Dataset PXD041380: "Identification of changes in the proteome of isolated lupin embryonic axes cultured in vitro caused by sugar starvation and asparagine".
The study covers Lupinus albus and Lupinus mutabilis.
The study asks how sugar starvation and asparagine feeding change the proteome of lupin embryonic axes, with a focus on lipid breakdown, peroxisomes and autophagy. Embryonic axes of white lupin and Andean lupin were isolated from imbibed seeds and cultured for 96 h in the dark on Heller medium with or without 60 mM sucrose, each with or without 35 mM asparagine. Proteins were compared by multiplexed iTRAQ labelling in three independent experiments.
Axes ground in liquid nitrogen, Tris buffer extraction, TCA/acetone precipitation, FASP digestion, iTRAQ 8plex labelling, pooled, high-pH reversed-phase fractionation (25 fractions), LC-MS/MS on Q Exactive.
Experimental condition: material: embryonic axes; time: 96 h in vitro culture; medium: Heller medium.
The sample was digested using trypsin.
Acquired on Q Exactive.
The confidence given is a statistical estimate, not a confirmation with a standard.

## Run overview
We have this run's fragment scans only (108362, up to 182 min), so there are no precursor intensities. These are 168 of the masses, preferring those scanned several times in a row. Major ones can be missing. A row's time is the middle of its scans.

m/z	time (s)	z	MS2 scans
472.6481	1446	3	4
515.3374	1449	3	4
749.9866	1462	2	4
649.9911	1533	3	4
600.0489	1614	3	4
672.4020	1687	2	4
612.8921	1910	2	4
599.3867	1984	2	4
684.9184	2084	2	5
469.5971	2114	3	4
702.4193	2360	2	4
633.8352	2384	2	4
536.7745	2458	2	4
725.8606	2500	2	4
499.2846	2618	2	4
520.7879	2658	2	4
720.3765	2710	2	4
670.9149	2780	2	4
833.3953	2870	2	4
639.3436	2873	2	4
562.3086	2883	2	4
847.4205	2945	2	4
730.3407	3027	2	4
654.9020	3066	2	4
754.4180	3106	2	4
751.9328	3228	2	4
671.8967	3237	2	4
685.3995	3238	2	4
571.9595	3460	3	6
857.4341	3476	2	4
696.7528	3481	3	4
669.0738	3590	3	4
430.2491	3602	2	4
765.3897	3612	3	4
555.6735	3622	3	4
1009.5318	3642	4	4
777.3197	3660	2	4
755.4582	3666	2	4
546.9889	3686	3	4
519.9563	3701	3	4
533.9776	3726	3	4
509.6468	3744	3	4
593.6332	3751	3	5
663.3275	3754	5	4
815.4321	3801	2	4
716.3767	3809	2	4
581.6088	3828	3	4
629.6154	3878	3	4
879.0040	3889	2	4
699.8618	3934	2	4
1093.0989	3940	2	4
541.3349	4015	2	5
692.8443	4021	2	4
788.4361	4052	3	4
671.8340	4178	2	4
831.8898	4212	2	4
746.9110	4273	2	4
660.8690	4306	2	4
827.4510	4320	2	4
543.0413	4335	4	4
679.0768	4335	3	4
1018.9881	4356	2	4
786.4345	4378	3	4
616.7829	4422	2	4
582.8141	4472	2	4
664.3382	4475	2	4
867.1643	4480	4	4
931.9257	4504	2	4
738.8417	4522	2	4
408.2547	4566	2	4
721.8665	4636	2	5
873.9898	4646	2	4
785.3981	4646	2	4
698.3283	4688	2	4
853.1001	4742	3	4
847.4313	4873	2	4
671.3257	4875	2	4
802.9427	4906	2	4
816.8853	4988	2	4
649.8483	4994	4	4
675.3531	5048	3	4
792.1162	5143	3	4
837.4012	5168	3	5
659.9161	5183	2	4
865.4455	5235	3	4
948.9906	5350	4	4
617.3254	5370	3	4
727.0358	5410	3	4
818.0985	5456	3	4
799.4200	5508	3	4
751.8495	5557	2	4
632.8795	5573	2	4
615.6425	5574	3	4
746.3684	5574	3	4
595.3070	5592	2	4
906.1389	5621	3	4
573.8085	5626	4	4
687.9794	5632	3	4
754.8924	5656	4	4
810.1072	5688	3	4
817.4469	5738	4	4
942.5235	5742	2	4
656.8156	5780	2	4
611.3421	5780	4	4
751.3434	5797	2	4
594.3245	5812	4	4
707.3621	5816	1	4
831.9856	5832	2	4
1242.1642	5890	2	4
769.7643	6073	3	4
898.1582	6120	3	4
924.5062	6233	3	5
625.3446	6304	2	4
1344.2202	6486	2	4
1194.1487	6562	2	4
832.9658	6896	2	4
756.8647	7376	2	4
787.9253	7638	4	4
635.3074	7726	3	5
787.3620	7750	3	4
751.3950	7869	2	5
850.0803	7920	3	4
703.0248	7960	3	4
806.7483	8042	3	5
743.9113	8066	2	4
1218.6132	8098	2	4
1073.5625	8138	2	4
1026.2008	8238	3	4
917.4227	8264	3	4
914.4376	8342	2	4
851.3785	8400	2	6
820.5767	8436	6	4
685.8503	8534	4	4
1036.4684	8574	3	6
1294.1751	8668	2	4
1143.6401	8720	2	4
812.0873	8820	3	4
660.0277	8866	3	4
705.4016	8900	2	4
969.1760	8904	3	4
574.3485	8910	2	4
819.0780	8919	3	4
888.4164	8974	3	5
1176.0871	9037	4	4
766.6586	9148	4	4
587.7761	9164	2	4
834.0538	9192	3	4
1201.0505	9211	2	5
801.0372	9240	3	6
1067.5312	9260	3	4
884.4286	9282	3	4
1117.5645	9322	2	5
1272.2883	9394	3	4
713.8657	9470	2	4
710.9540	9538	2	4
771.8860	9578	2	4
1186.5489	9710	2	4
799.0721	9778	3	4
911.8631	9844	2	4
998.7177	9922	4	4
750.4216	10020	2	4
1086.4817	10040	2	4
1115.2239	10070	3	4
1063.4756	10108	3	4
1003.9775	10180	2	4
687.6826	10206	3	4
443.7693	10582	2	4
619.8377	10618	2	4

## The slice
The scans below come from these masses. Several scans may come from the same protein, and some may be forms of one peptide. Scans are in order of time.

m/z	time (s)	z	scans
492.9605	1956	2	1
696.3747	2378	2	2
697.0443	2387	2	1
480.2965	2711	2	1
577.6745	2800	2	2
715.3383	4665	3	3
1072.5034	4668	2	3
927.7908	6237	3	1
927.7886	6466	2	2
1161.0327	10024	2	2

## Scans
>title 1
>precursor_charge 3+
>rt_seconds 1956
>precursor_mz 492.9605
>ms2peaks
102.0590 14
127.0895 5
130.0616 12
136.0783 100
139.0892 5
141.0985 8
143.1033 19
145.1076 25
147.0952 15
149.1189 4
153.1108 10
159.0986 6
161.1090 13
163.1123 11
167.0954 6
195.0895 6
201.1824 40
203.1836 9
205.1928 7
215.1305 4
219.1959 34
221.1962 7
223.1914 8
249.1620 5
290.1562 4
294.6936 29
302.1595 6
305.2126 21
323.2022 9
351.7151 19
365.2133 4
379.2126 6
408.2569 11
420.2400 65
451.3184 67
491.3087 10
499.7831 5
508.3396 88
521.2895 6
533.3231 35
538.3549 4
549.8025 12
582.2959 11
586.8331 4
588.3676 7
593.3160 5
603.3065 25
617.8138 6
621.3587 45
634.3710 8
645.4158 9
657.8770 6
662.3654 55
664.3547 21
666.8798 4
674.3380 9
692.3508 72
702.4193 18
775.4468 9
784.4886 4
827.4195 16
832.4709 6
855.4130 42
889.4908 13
Interpreted peaks: {"y1 +K[iTRAQ8plex]": 451.3184, "y2^2+ +H": 294.6936, "y3^2+ +G": 323.2022, "y4 +G": 702.4193, "y4^2+": 351.7151, "y5^2+ +I": 408.2569, "b1 +[iTRAQ8plex]-D": 420.2400, "b2 +I": 533.3231, "b3 +E": 662.3654, "b4 +I": 775.4468, "b5 +G": 832.4709, "b6 +G": 889.4908, "a3": 634.3710, "whole tag": 305.2126}
Putative peptide: [iTRAQ8plex]-DIEIGGHK[iTRAQ8plex]
Match probability: 99%

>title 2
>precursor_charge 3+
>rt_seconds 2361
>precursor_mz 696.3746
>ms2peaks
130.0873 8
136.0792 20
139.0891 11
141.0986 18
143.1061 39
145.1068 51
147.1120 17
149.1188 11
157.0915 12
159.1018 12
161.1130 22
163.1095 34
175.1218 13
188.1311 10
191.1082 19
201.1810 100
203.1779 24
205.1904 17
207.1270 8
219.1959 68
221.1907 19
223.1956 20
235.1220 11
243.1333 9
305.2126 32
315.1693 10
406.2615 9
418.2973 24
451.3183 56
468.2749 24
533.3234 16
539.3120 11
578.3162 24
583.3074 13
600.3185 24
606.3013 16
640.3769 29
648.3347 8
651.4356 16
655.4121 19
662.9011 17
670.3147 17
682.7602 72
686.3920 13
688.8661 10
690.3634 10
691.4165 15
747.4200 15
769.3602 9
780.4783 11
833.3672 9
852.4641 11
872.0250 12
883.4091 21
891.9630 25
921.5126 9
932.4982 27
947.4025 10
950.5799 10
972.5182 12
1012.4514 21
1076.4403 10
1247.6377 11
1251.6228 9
Interpreted peaks: {"y1 +K[iTRAQ8plex]": 451.3183, "y3 +GF": 655.4121, "y5 +EH": 921.5126, "y7^2+ +PH": 578.3162, "b1 +[iTRAQ8plex]-I": 418.2973, "b2 +N[Deamidated]": 533.3234, "b4 +VD": 747.4200, "b6 +GQ": 932.4982, "b9^2+ +PHE": 648.3347, "whole tag": 305.2126}
Putative peptide: [iTRAQ8plex]-IN[Deamidated]VDGQPHEHGFK[iTRAQ8plex]
Match probability: 99%

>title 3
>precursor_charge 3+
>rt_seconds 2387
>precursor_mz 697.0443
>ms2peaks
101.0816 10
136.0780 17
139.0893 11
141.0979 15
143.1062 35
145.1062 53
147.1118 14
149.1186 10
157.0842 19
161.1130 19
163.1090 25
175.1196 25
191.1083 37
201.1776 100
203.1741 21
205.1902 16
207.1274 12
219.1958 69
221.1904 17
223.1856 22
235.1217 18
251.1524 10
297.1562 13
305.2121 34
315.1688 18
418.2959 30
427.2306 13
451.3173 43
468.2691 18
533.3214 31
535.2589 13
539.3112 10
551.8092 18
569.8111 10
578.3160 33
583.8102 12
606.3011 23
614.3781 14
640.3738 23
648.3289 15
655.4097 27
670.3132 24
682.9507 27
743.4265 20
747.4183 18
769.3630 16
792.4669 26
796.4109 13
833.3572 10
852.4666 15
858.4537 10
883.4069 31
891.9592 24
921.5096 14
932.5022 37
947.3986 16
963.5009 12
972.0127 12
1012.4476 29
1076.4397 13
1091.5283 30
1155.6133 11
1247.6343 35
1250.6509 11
Interpreted peaks: {"y1 +K[iTRAQ8plex]": 451.3173, "y3 +GF": 655.4097, "y4 +H": 792.4669, "y5 +E": 921.5096, "y7 +PH": 1155.6133, "y7^2+": 578.3160, "b1 +[iTRAQ8plex]-I": 418.2959, "b2 +N[Deamidated]": 533.3214, "b4 +VD": 747.4183, "b6 +GQ": 932.5022, "b8^2+ +PH": 583.8102, "b9^2+ +E": 648.3289, "b3-H2O": 614.3781, "whole tag": 305.2121}
Putative peptide: [iTRAQ8plex]-IN[Deamidated]VDGQPHEHGFK[iTRAQ8plex] selected as M+2
Match probability: 60%
Also possible: none of these (40%)

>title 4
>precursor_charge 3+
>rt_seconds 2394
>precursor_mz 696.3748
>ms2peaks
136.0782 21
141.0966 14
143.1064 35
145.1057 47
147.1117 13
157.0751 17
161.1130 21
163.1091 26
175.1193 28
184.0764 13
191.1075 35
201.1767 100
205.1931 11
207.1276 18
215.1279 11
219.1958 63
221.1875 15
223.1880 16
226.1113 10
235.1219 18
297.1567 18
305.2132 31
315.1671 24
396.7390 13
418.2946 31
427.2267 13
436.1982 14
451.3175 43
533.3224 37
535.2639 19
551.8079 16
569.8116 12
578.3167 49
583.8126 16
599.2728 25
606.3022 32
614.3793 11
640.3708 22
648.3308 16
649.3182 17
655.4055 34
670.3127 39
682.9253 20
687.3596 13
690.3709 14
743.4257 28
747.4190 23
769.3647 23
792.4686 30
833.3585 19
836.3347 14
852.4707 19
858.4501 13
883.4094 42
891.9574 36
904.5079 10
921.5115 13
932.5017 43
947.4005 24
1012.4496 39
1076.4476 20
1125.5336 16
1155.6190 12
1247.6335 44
The same precursor as scan 2. The peaks in common include that scan's b2, b4, b6, b9^2+, y1, y3, y5 and y7^2+.
Interpreted peaks: {"y1 +K[iTRAQ8plex]": 451.3175, "y3 +GF": 655.4055, "y4 +H": 792.4686, "y4^2+": 396.7390, "y5 +E": 921.5115, "y7 +PH": 1155.6190, "y7^2+": 578.3167, "b1 +[iTRAQ8plex]-I": 418.2946, "b2 +N[Deamidated]": 533.3224, "b4 +VD": 747.4190, "b6 +GQ": 932.5017, "b8^2+ +PH": 583.8126, "b9^2+ +E": 648.3308, "y7-NH3^2+": 569.8116, "b3-H2O": 614.3793, "a6": 904.5079, "precursor-H2O^3+": 690.3709, "whole tag": 305.2132}
Putative peptide: [iTRAQ8plex]-IN[Deamidated]VDGQPHEHGFK[iTRAQ8plex]
Match probability: 99%

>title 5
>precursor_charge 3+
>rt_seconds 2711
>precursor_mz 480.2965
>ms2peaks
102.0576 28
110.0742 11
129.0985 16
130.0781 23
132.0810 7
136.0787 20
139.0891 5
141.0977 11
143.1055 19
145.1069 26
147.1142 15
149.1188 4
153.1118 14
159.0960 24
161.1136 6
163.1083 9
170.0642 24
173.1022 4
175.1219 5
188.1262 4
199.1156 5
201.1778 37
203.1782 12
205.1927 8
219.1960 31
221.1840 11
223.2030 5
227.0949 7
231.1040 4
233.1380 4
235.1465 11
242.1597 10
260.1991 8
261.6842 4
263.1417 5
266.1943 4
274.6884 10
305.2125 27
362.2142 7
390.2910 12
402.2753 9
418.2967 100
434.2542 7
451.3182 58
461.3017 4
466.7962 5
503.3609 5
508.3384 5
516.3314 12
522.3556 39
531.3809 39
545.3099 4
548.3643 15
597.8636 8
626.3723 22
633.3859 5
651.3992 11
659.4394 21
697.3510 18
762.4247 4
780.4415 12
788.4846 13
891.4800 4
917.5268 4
Interpreted peaks: {"y1 +K[iTRAQ8plex]": 451.3182, "y2 +A": 522.3556, "y2^2+": 261.6842, "y3 +E": 651.3992, "y4 +E": 780.4415, "b1 +[iTRAQ8plex]-I": 418.2967, "b2 +I": 531.3809, "b3 +Q": 659.4394, "b4 +E": 788.4846, "b5 +E": 917.5268, "y3-H2O": 633.3859, "y4-H2O": 762.4247, "y5-NH3": 891.4800, "whole tag": 305.2125}
Putative peptide: [iTRAQ8plex]-IIQEEAK[iTRAQ8plex]
Match probability: 99%

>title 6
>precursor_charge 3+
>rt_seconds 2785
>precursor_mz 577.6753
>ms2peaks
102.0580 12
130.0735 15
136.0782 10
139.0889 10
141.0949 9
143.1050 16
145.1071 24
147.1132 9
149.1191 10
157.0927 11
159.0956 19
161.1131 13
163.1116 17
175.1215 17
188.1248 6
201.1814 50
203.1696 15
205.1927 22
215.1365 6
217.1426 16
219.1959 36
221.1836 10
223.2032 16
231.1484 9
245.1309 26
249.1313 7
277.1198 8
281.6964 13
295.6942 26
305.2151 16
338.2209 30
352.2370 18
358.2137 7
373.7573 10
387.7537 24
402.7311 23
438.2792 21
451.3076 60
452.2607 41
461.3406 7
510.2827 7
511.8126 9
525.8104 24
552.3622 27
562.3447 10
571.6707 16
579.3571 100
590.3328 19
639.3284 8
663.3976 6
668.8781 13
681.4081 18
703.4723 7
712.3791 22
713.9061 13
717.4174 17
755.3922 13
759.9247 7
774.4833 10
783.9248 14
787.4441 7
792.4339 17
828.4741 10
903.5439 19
Interpreted peaks: {"y2 +TK[iTRAQ8plex]": 552.3622, "y3 +E": 681.4081, "y4 +F": 828.4741, "b2 +K[iTRAQ8plex]E": 562.3447, "b3^2+ +I": 338.2209, "b4^2+ +V": 387.7537, "b5 +E": 903.5439, "b6^2+ +F": 525.8104, "b7^2+ +E": 590.3328, "y3-H2O": 663.3976, "precursor-H2O^3+": 571.6707}
Putative peptide: K[iTRAQ8plex]EIVEFETK[iTRAQ8plex]
Match probability: 45%
Also possible: [iTRAQ8plex]-KEIVEFETK[iTRAQ8plex] (35%); none of these (20%)
These differ only in where the modification sits.

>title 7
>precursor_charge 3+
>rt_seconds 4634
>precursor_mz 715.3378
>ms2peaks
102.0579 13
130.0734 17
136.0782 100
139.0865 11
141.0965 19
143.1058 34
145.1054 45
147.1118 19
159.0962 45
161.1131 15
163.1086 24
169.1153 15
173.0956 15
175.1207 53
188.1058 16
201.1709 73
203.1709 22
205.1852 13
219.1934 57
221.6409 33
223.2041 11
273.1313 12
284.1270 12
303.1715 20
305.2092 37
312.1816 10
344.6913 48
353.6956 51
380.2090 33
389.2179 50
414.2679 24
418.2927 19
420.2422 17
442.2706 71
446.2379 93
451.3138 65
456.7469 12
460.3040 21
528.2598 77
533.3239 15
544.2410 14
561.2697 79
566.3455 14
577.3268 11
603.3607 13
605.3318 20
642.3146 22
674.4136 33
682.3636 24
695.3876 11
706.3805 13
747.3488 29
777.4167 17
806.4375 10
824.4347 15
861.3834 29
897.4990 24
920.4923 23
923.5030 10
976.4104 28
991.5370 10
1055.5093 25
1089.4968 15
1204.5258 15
Interpreted peaks: {"y1 +R": 175.1207, "y3 +VD": 389.2179, "y4 +G": 446.2379, "y5 +N[Deamidated]": 561.2697, "y6 +W": 747.3488, "y7 +N": 861.3834, "y8 +D": 976.4104, "y9 +L": 1089.4968, "y10 +D": 1204.5258, "b1 +[iTRAQ8plex]-H": 442.2706, "b1^2+": 221.6409, "b2 +Y": 605.3318, "b2^2+": 303.1715, "b3 +T": 706.3805, "b3^2+": 353.6956, "b4 +A": 777.4167, "b6 +YD": 1055.5093, "b6^2+": 528.2598, "b8^2+ +LD": 642.3146, "y5-NH3": 544.2410, "b3-H2O^2+": 344.6913, "b4-H2O^2+": 380.2090, "imm Y": 136.0782}
Putative peptide: [iTRAQ8plex]-HYTAYDLDNWN[Deamidated]GVDR
Match probability: 95%

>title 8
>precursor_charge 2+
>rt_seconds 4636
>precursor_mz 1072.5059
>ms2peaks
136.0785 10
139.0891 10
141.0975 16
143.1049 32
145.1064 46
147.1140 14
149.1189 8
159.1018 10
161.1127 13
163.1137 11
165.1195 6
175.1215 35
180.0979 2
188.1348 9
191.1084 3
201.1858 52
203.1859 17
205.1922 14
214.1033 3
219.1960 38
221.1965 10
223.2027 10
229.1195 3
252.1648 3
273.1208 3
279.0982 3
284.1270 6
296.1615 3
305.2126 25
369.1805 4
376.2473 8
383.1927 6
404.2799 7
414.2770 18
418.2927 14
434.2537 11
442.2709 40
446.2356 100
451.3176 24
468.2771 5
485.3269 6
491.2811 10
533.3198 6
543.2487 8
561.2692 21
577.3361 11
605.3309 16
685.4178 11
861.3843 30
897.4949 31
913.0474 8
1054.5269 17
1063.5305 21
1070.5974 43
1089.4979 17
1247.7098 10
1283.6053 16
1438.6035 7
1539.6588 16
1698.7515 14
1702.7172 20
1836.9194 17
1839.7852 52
Same neutral mass as scan 7, at another charge and at about the same time. Recurring here: that scan's b1, b2, y1, y4, y5, y7 and y9.
Interpreted peaks: {"y1 +R": 175.1215, "y4 +GVD": 446.2356, "y5 +N[Deamidated]": 561.2692, "y7 +NW": 861.3843, "y9 +LD": 1089.4979, "y12 +AYD": 1438.6035, "y13 +T": 1539.6588, "y14 +Y": 1702.7172, "b1 +[iTRAQ8plex]-H": 442.2709, "b2 +Y": 605.3309, "b8": 1283.6053, "b11 +NWN[Deamidated]": 1698.7515, "y2-NH3": 273.1208, "y5-H2O": 543.2487, "a1": 414.2770, "a2": 577.3361, "imm Y": 136.0785, "whole tag": 305.2126}
Putative peptide: [iTRAQ8plex]-HYTAYDLDNWN[Deamidated]GVDR
Match probability: 99%

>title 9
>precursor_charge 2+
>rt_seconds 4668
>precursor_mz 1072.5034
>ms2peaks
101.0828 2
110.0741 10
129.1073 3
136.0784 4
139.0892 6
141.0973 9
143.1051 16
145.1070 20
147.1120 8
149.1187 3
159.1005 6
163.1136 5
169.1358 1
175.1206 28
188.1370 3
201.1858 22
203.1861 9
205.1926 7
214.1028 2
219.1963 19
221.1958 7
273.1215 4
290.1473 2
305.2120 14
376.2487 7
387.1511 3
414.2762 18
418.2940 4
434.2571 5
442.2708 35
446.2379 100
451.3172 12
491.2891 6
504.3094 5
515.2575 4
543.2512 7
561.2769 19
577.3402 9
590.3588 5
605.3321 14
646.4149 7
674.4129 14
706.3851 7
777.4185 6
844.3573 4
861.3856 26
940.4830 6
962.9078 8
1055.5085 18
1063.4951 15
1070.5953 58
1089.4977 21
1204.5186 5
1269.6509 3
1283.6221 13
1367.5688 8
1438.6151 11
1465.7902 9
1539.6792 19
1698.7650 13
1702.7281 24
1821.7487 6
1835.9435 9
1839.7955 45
Same neutral mass as scan 7, in a different charge state. The peaks in common include scan 7's b3, b4, b6, y1, y4, y7, y9 and y10.
Interpreted peaks: {"y1 +R": 175.1206, "y2 +D": 290.1473, "y4 +GV": 446.2379, "y7 +NWN[Deamidated]": 861.3856, "y9 +LD": 1089.4977, "y10 +D": 1204.5186, "y11 +Y": 1367.5688, "y12 +A": 1438.6151, "y13 +T": 1539.6792, "y14 +Y": 1702.7281, "b1 +[iTRAQ8plex]-H": 442.2708, "b2 +Y": 605.3321, "b3 +T": 706.3851, "b4 +A": 777.4185, "b5 +Y": 940.4830, "b6 +D": 1055.5085, "b8 +LD": 1283.6221, "b11 +NWN[Deamidated]": 1698.7650, "y2-NH3": 273.1215, "y5-H2O": 543.2512, "y7-NH3": 844.3573, "a1": 414.2762, "a2": 577.3402, "precursor-H2O^2+": 1063.4951, "internal N[Deamidated]GVD": 387.1511, "imm H": 110.0741, "imm Y": 136.0784, "whole tag": 305.2120}
Putative peptide: [iTRAQ8plex]-HYTAYDLDNWN[Deamidated]GVDR
Match probability: 99%

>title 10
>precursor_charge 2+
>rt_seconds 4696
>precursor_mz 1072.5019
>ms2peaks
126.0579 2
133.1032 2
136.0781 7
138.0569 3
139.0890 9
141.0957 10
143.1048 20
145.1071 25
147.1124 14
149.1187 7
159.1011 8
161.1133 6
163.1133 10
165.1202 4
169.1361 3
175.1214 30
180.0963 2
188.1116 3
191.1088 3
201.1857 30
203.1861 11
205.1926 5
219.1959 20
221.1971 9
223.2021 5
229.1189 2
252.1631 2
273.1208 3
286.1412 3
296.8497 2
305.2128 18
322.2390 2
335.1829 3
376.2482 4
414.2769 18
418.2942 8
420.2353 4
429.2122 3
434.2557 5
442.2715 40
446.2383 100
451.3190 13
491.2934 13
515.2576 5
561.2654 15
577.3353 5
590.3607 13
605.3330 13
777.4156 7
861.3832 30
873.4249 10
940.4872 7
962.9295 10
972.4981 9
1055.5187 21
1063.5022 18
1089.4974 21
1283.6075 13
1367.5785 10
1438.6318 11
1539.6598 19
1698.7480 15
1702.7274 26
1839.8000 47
Same neutral mass as scan 7, in a different charge state. The peaks in common include that scan's b2, b4, b6, y1, y4, y5, y7 and y9.
Interpreted peaks: {"y1 +R": 175.1214, "y4 +GVD": 446.2383, "y5 +N[Deamidated]": 561.2654, "y7 +NW": 861.3832, "y9 +LD": 1089.4974, "y11 +YD": 1367.5785, "y12 +A": 1438.6318, "y13 +T": 1539.6598, "y14 +Y": 1702.7274, "b1 +[iTRAQ8plex]-H": 442.2715, "b2 +Y": 605.3330, "b4 +TA": 777.4156, "b5 +Y": 940.4872, "b6 +D": 1055.5187, "b8 +LD": 1283.6075, "b11 +NWN[Deamidated]": 1698.7480, "y2-NH3": 273.1208, "y4-NH3": 429.2122, "a1": 414.2769, "a2": 577.3353, "precursor-H2O^2+": 1063.5022, "internal DL": 229.1189, "imm Y": 136.0781, "whole tag": 305.2128}
Putative peptide: [iTRAQ8plex]-HYTAYDLDNWN[Deamidated]GVDR
Match probability: 99%

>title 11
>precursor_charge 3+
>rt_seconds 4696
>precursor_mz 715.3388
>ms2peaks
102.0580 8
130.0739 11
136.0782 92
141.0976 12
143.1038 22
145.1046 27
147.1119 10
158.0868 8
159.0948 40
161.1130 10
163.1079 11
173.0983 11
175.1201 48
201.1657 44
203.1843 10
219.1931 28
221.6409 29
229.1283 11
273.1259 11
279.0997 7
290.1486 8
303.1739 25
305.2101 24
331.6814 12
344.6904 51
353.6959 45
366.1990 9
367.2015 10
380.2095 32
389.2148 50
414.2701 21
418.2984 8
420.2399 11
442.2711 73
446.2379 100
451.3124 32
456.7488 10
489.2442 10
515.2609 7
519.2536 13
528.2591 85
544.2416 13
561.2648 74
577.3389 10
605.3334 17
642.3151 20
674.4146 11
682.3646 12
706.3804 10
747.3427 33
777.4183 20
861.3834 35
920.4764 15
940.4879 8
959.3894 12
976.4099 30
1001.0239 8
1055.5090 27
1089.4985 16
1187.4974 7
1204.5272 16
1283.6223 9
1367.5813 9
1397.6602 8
Same neutral mass as scan 9, at another charge and at about the same time. Recurring here: scan 9's b8, y1, y2, y4, y7, y9, y10 and y11.
Interpreted peaks: {"y1 +R": 175.1201, "y2 +D": 290.1486, "y3 +V": 389.2148, "y4 +G": 446.2379, "y5 +N[Deamidated]": 561.2648, "y6 +W": 747.3427, "y7 +N": 861.3834, "y8 +D": 976.4099, "y9 +L": 1089.4985, "y10 +D": 1204.5272, "y11 +Y": 1367.5813, "b1 +[iTRAQ8plex]-H": 442.2711, "b1^2+": 221.6409, "b2 +Y": 605.3334, "b2^2+": 303.1739, "b3 +T": 706.3804, "b3^2+": 353.6959, "b4 +A": 777.4183, "b5 +Y": 940.4879, "b6 +D": 1055.5090, "b6^2+": 528.2591, "b8 +LD": 1283.6223, "b8^2+": 642.3151, "b9 +N": 1397.6602, "y5-NH3": 544.2416, "y8-NH3": 959.3894, "y10-NH3": 1187.4974, "b3-H2O^2+": 344.6904, "b4-H2O^2+": 380.2095, "b6-H2O^2+": 519.2536, "a1": 414.2701, "a2": 577.3389, "internal YD": 279.0997, "imm Y": 136.0782}
Putative peptide: [iTRAQ8plex]-HYTAYDLDNWN[Deamidated]GVDR
Match probability: 95%

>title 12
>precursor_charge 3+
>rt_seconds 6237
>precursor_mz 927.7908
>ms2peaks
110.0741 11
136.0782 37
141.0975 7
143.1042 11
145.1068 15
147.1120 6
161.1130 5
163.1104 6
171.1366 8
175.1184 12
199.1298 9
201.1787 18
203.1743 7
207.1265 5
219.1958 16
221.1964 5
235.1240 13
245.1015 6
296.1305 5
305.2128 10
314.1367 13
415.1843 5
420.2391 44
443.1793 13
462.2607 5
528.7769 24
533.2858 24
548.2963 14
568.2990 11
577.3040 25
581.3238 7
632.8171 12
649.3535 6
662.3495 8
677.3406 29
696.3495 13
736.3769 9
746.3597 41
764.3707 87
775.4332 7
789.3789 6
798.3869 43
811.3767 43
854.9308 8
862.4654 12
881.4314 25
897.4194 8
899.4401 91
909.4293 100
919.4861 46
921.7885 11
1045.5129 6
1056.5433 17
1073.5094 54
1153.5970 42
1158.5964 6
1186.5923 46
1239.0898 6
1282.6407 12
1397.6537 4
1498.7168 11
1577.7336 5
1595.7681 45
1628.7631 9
Interpreted peaks: {"y1 +R": 175.1184, "y6": 662.3495, "y7 +I": 775.4332, "y8 +S": 862.4654, "y9 +G": 919.4861, "y10 +H": 1056.5433, "y10^2+": 528.7769, "y11 +P": 1153.5970, "y11^2+": 577.3040, "y12 +E": 1282.6407, "y13 +D": 1397.6537, "y14 +T": 1498.7168, "y15 +P": 1595.7681, "y15^2+": 798.3869, "y16^2+ +L": 854.9308, "b2 +[iTRAQ8plex]-FE": 581.3238, "b3 +D": 696.3495, "b4 +D": 811.3767, "b6 +VY": 1073.5094, "b7 +L": 1186.5923, "b11": 1628.7631, "y11-H2O^2+": 568.2990, "y12-H2O^2+": 632.8171, "y15-H2O^2+": 789.3789, "a6": 1045.5129, "a7": 1158.5964, "precursor-H2O^3+": 921.7885, "internal PTD": 314.1367, "internal PTDE": 443.1793, "imm Y": 136.0782, "whole tag": 305.2128}
Putative peptide: [iTRAQ8plex]-FEDDVYLPTDEPHGSIEASLSR
Match probability: 99%

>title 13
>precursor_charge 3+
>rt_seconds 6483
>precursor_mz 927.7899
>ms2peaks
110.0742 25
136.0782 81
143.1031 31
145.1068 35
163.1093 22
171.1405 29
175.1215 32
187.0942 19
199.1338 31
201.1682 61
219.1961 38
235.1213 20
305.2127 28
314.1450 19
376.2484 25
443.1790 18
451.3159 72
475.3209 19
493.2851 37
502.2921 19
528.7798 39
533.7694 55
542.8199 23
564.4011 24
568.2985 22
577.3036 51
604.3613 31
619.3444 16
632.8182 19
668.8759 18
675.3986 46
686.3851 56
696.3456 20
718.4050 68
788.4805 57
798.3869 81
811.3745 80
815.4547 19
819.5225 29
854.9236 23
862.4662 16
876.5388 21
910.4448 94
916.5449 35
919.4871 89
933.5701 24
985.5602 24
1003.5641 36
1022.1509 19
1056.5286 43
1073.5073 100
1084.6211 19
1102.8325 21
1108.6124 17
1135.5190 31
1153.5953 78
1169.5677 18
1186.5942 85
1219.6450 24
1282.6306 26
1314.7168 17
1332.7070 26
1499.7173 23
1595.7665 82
Same precursor as scan 12, but 4 min later. Shared peaks include that scan's y10, y10^2+, y11, y11^2+, y12, y15, y15^2+ and y16^2+.
Interpreted peaks: {"y1 +R": 175.1215, "y8": 862.4662, "y9 +G": 919.4871, "y10 +H": 1056.5286, "y10^2+": 528.7798, "y11 +P": 1153.5953, "y11^2+": 577.3036, "y12 +E": 1282.6306, "y15 +PTD": 1595.7665, "y15^2+": 798.3869, "y16^2+ +L": 854.9236, "b3 +[iTRAQ8plex]-FED": 696.3456, "b4 +D": 811.3745, "b5 +V": 910.4448, "b6 +Y": 1073.5073, "b7 +L": 1186.5942, "b10 +PTD": 1499.7173, "y11-H2O^2+": 568.2985, "y12-H2O^2+": 632.8182, "internal PTDE": 443.1790, "imm H": 110.0742, "imm Y": 136.0782, "whole tag": 305.2127}
Putative peptide: [iTRAQ8plex]-FEDDVYLPTDEPHGSIEASLSR
Match probability: 99%

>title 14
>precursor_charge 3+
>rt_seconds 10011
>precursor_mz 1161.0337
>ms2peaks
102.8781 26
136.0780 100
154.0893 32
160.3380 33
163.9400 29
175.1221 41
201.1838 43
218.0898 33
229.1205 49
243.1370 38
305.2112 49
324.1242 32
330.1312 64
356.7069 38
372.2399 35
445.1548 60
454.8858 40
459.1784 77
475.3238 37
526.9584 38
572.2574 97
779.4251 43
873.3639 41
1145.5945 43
Interpreted peaks: no assignments
Putative peptide: no reliable match

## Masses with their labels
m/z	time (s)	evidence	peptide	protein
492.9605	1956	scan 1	[iTRAQ8plex]-DIEIGGHK[iTRAQ8plex]	Uncharacterized protein (A0AAV1XNC5)
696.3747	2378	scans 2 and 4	[iTRAQ8plex]-IN[Deamidated]VDGQPHEHGFK[iTRAQ8plex]	Uricase (A0A6A4NX33)
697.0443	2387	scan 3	[iTRAQ8plex]-IN[Deamidated]VDGQPHEHGFK[iTRAQ8plex] selected as M+2 (uncertain)	Uricase (A0A6A4NX33), if the peptide is right
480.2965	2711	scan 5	[iTRAQ8plex]-IIQEEAK[iTRAQ8plex]	Uncharacterized protein (A0AAV1XNC5)
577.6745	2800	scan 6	K[iTRAQ8plex]EIVEFETK[iTRAQ8plex] (only a guess)	Putative prefoldin beta (A0A6A4NPU9), if the peptide is right
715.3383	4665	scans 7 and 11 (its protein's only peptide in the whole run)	[iTRAQ8plex]-HYTAYDLDNWN[Deamidated]GVDR	Putative glycosidase (A0A6A5P086) (rests on one peptide)
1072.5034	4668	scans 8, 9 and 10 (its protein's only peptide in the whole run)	[iTRAQ8plex]-HYTAYDLDNWN[Deamidated]GVDR	Putative glycosidase (A0A6A5P086) (rests on one peptide)
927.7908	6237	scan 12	[iTRAQ8plex]-FEDDVYLPTDEPHGSIEASLSR	Uricase (A0A6A4NX33)
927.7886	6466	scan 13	[iTRAQ8plex]-FEDDVYLPTDEPHGSIEASLSR	Uricase (A0A6A4NX33)
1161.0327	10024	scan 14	unlabelled	-

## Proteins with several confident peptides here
- Scans 1 and 5: 2 peptides of Uncharacterized protein (LLUT_LOCUS24122, A0AAV1XNC5, Lupinus luteus). These scans cover residues 127-134 and 376-382 of its 401 residues.
- Scans 2, 4, 12 and 13: 2 peptides of Uricase (Lalb_Chr19g0128951, A0A6A4NX33, Lupinus albus). These scans cover residues 117-129 and 283-304 of its 309 residues. Scan 3 may belong here too.